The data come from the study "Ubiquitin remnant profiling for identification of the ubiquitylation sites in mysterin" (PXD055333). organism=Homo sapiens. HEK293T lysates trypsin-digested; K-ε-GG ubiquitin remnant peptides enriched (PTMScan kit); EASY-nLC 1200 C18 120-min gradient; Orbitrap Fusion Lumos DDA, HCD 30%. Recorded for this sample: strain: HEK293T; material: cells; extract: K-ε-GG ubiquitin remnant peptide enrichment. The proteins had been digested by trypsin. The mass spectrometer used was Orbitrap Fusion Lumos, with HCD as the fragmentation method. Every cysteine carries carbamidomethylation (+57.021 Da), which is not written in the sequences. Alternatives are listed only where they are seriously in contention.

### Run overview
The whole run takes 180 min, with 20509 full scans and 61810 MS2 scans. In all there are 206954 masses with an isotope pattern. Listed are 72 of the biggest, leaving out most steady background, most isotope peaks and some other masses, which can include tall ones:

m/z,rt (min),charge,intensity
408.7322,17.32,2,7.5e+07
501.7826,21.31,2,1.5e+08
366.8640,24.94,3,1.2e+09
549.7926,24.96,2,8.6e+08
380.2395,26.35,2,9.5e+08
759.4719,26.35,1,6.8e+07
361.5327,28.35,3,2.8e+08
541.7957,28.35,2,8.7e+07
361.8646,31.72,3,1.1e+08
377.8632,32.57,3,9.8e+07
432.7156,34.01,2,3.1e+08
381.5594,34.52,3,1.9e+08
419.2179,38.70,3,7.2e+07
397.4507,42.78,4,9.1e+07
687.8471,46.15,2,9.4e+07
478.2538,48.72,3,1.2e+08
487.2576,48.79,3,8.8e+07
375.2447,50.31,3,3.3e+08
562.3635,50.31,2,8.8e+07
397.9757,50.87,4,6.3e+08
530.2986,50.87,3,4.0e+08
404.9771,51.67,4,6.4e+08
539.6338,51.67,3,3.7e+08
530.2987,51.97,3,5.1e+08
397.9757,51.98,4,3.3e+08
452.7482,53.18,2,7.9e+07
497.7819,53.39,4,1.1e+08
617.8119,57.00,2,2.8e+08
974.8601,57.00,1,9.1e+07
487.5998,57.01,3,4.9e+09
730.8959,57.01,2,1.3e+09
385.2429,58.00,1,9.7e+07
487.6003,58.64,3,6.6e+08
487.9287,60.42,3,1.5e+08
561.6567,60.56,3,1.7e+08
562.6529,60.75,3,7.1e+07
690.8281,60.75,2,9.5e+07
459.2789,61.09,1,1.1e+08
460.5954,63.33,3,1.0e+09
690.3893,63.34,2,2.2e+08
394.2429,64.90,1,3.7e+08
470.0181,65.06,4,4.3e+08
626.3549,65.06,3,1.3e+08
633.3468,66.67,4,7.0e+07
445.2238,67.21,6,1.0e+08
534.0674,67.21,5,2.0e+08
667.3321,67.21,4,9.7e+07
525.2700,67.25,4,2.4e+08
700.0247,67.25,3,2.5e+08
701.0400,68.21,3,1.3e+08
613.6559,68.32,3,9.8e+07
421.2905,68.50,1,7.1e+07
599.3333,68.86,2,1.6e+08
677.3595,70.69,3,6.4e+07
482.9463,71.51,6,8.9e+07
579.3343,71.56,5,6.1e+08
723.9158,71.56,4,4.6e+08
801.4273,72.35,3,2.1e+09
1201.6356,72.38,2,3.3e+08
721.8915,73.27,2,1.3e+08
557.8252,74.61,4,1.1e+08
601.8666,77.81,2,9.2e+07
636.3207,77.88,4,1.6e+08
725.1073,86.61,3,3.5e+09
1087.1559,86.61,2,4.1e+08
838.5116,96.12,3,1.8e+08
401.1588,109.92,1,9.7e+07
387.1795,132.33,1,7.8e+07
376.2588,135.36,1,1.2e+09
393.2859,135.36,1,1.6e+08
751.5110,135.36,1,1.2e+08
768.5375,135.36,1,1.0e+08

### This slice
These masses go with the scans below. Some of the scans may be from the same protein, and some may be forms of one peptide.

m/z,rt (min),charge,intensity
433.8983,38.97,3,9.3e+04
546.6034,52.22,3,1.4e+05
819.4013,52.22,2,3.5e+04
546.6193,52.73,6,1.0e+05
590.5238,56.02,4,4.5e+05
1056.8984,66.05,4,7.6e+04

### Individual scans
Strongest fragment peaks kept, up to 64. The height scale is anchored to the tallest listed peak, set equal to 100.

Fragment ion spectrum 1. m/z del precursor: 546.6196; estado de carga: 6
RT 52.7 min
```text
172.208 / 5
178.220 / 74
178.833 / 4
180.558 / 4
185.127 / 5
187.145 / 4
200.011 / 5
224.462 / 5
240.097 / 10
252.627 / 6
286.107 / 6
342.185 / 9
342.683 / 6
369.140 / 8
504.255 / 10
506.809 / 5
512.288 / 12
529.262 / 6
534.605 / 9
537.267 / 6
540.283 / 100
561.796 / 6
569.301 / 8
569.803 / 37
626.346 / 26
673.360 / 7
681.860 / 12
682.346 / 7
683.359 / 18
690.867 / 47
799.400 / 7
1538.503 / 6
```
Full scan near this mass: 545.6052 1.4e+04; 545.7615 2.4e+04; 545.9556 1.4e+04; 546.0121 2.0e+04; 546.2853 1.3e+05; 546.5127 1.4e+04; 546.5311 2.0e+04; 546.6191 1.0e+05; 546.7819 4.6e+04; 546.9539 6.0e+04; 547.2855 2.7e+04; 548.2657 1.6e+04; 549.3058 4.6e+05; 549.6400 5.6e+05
Identified fragments: -
First choice: unknown

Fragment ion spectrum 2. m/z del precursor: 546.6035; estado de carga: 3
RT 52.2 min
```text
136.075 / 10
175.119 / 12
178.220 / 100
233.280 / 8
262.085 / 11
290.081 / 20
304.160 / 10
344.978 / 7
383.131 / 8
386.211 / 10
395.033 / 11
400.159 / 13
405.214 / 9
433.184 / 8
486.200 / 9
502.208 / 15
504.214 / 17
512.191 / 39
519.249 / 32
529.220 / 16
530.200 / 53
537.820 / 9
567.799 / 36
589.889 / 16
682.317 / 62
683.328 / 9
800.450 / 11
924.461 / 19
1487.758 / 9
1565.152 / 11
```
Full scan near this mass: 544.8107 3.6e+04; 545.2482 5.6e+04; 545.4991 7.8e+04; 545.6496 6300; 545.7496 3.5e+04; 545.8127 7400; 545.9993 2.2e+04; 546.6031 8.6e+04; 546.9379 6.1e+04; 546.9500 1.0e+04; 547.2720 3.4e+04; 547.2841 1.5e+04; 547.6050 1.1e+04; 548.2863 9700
Identified fragments: 136.075 Imm-Y | 175.119 y_1 | 262.085 a_2 | 290.081 b_2 | 304.160 y_2 | 405.214 y_3 | 486.200 b_4-H2O | 504.214 b_4 | 519.249 y_4 | 567.799 y_8++ | 682.317 y_5 | 924.461 y_6
First choice: CELTPLK[GG]YNTER 99%
From: WD repeat-containing protein 26 (WDR26, Q9H7D7)

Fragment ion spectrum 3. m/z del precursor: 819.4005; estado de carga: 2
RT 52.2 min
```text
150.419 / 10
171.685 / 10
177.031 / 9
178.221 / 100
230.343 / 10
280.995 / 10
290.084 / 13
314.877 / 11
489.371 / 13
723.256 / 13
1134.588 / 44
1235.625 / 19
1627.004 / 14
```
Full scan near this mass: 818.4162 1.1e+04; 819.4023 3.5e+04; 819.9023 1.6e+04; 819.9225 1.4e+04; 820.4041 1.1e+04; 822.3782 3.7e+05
Identified fragments: 290.084 b_2 | 1134.588 y_8 | 1235.625 y_9
First choice: CELTPLK[GG]YNTER 90%
From: WD repeat-containing protein 26 (WDR26, Q9H7D7)

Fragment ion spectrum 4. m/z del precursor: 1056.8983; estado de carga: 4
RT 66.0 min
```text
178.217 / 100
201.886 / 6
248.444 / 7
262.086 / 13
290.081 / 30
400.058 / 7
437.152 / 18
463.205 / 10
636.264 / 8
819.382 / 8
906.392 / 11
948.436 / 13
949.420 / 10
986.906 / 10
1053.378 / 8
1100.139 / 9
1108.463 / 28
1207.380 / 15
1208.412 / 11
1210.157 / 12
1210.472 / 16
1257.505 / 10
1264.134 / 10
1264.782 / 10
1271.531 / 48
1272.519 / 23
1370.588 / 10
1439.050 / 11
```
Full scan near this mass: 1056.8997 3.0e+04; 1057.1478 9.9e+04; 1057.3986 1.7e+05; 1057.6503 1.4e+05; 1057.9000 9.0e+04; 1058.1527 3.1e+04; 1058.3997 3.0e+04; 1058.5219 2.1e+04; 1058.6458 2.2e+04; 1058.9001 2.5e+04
Identified fragments: 262.086 a_2 | 290.081 b_2 | 437.152 b_3 | 463.205 y_4 | 636.264 y_9++ | 819.382 y_6 | 906.392 y_14++ | 948.436 y_7 | 1108.463 y_8 | 1207.380 b_20++ | 1210.157 y_30+++ | 1271.531 y_9 | 1370.588 y_10
First choice: CEFCGCDFSGEAYESHEGMCPQESVYCENK[GG]CGAR 90%
From: TNF receptor-associated factor 4 (TRAF4, Q9BUZ4)

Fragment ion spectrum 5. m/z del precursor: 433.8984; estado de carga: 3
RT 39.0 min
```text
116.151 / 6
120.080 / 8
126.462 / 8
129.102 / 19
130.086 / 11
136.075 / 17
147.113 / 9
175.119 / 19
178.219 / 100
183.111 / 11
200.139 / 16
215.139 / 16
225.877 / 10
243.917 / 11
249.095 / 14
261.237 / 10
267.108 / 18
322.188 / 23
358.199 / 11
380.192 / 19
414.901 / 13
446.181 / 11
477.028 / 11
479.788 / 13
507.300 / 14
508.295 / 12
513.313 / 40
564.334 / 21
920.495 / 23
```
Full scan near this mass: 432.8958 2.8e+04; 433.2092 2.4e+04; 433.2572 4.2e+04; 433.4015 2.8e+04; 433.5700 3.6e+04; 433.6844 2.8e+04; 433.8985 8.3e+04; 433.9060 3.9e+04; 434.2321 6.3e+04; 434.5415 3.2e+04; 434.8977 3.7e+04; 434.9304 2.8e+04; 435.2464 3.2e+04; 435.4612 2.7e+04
Identified fragments: 120.080 Imm-F | 175.119 y_1 | 215.139 a_2 | 322.188 y_2 | 380.192 b_3 | 564.334 y_3 | 920.495 y_7
First choice: LEHPSATK[GG]FR 90%
From: WD repeat-containing protein 26 (WDR26, Q9H7D7)

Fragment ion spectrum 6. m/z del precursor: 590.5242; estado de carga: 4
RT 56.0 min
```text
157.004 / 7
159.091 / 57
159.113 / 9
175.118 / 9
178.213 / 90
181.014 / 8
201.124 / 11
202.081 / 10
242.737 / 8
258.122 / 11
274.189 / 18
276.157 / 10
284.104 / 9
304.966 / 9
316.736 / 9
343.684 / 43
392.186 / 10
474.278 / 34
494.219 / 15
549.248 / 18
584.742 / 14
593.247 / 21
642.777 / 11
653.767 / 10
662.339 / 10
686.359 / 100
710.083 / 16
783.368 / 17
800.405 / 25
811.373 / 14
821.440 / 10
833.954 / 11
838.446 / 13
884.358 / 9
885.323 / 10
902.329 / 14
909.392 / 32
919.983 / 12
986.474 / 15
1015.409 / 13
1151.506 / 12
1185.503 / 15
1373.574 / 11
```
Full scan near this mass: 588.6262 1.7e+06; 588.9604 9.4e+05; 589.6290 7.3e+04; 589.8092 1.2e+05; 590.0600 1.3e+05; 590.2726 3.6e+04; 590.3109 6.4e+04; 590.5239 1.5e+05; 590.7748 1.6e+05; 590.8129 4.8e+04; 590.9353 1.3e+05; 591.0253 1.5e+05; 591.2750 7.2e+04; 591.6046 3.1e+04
Identified fragments: 159.091 Imm-W | 175.118 y_1 | 201.124 internal SL | 258.122 internal AW | 343.684 y_5++ | 392.186 y_6-NH3++ | 474.278 y_3 | 593.247 b_11-H2O++ | 642.777 b_12-H2O++ | 686.359 y_5 | 783.368 y_6-NH3 | 800.405 y_6 | 902.329 b_8 | 986.474 y_7 | 1015.409 b_9 | 1185.503 b_11-H2O | 1373.574 b_13
First choice: MSQSHEDSLTSVAWNPDGK[GG]R 90%
From: WD repeat-containing protein 26 (WDR26, Q9H7D7)

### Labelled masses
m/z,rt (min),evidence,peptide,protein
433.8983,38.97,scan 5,LEHPSATK[GG]FR,WDR26
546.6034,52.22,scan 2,CELTPLK[GG]YNTER,WDR26
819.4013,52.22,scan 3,CELTPLK[GG]YNTER,WDR26
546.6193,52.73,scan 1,unassigned,-
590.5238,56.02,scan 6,MSQSHEDSLTSVAWNPDGK[GG]R,WDR26
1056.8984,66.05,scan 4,CEFCGCDFSGEAYESHEGMCPQESVYCENK[GG]CGAR,TRAF4

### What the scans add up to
- Scans 2, 3, 5 and 6: 3 peptides of WD repeat-containing protein 26 (WDR26, Q9H7D7). These scans cover residues 155-164, 238-249 and 441-460 of its 661 residues.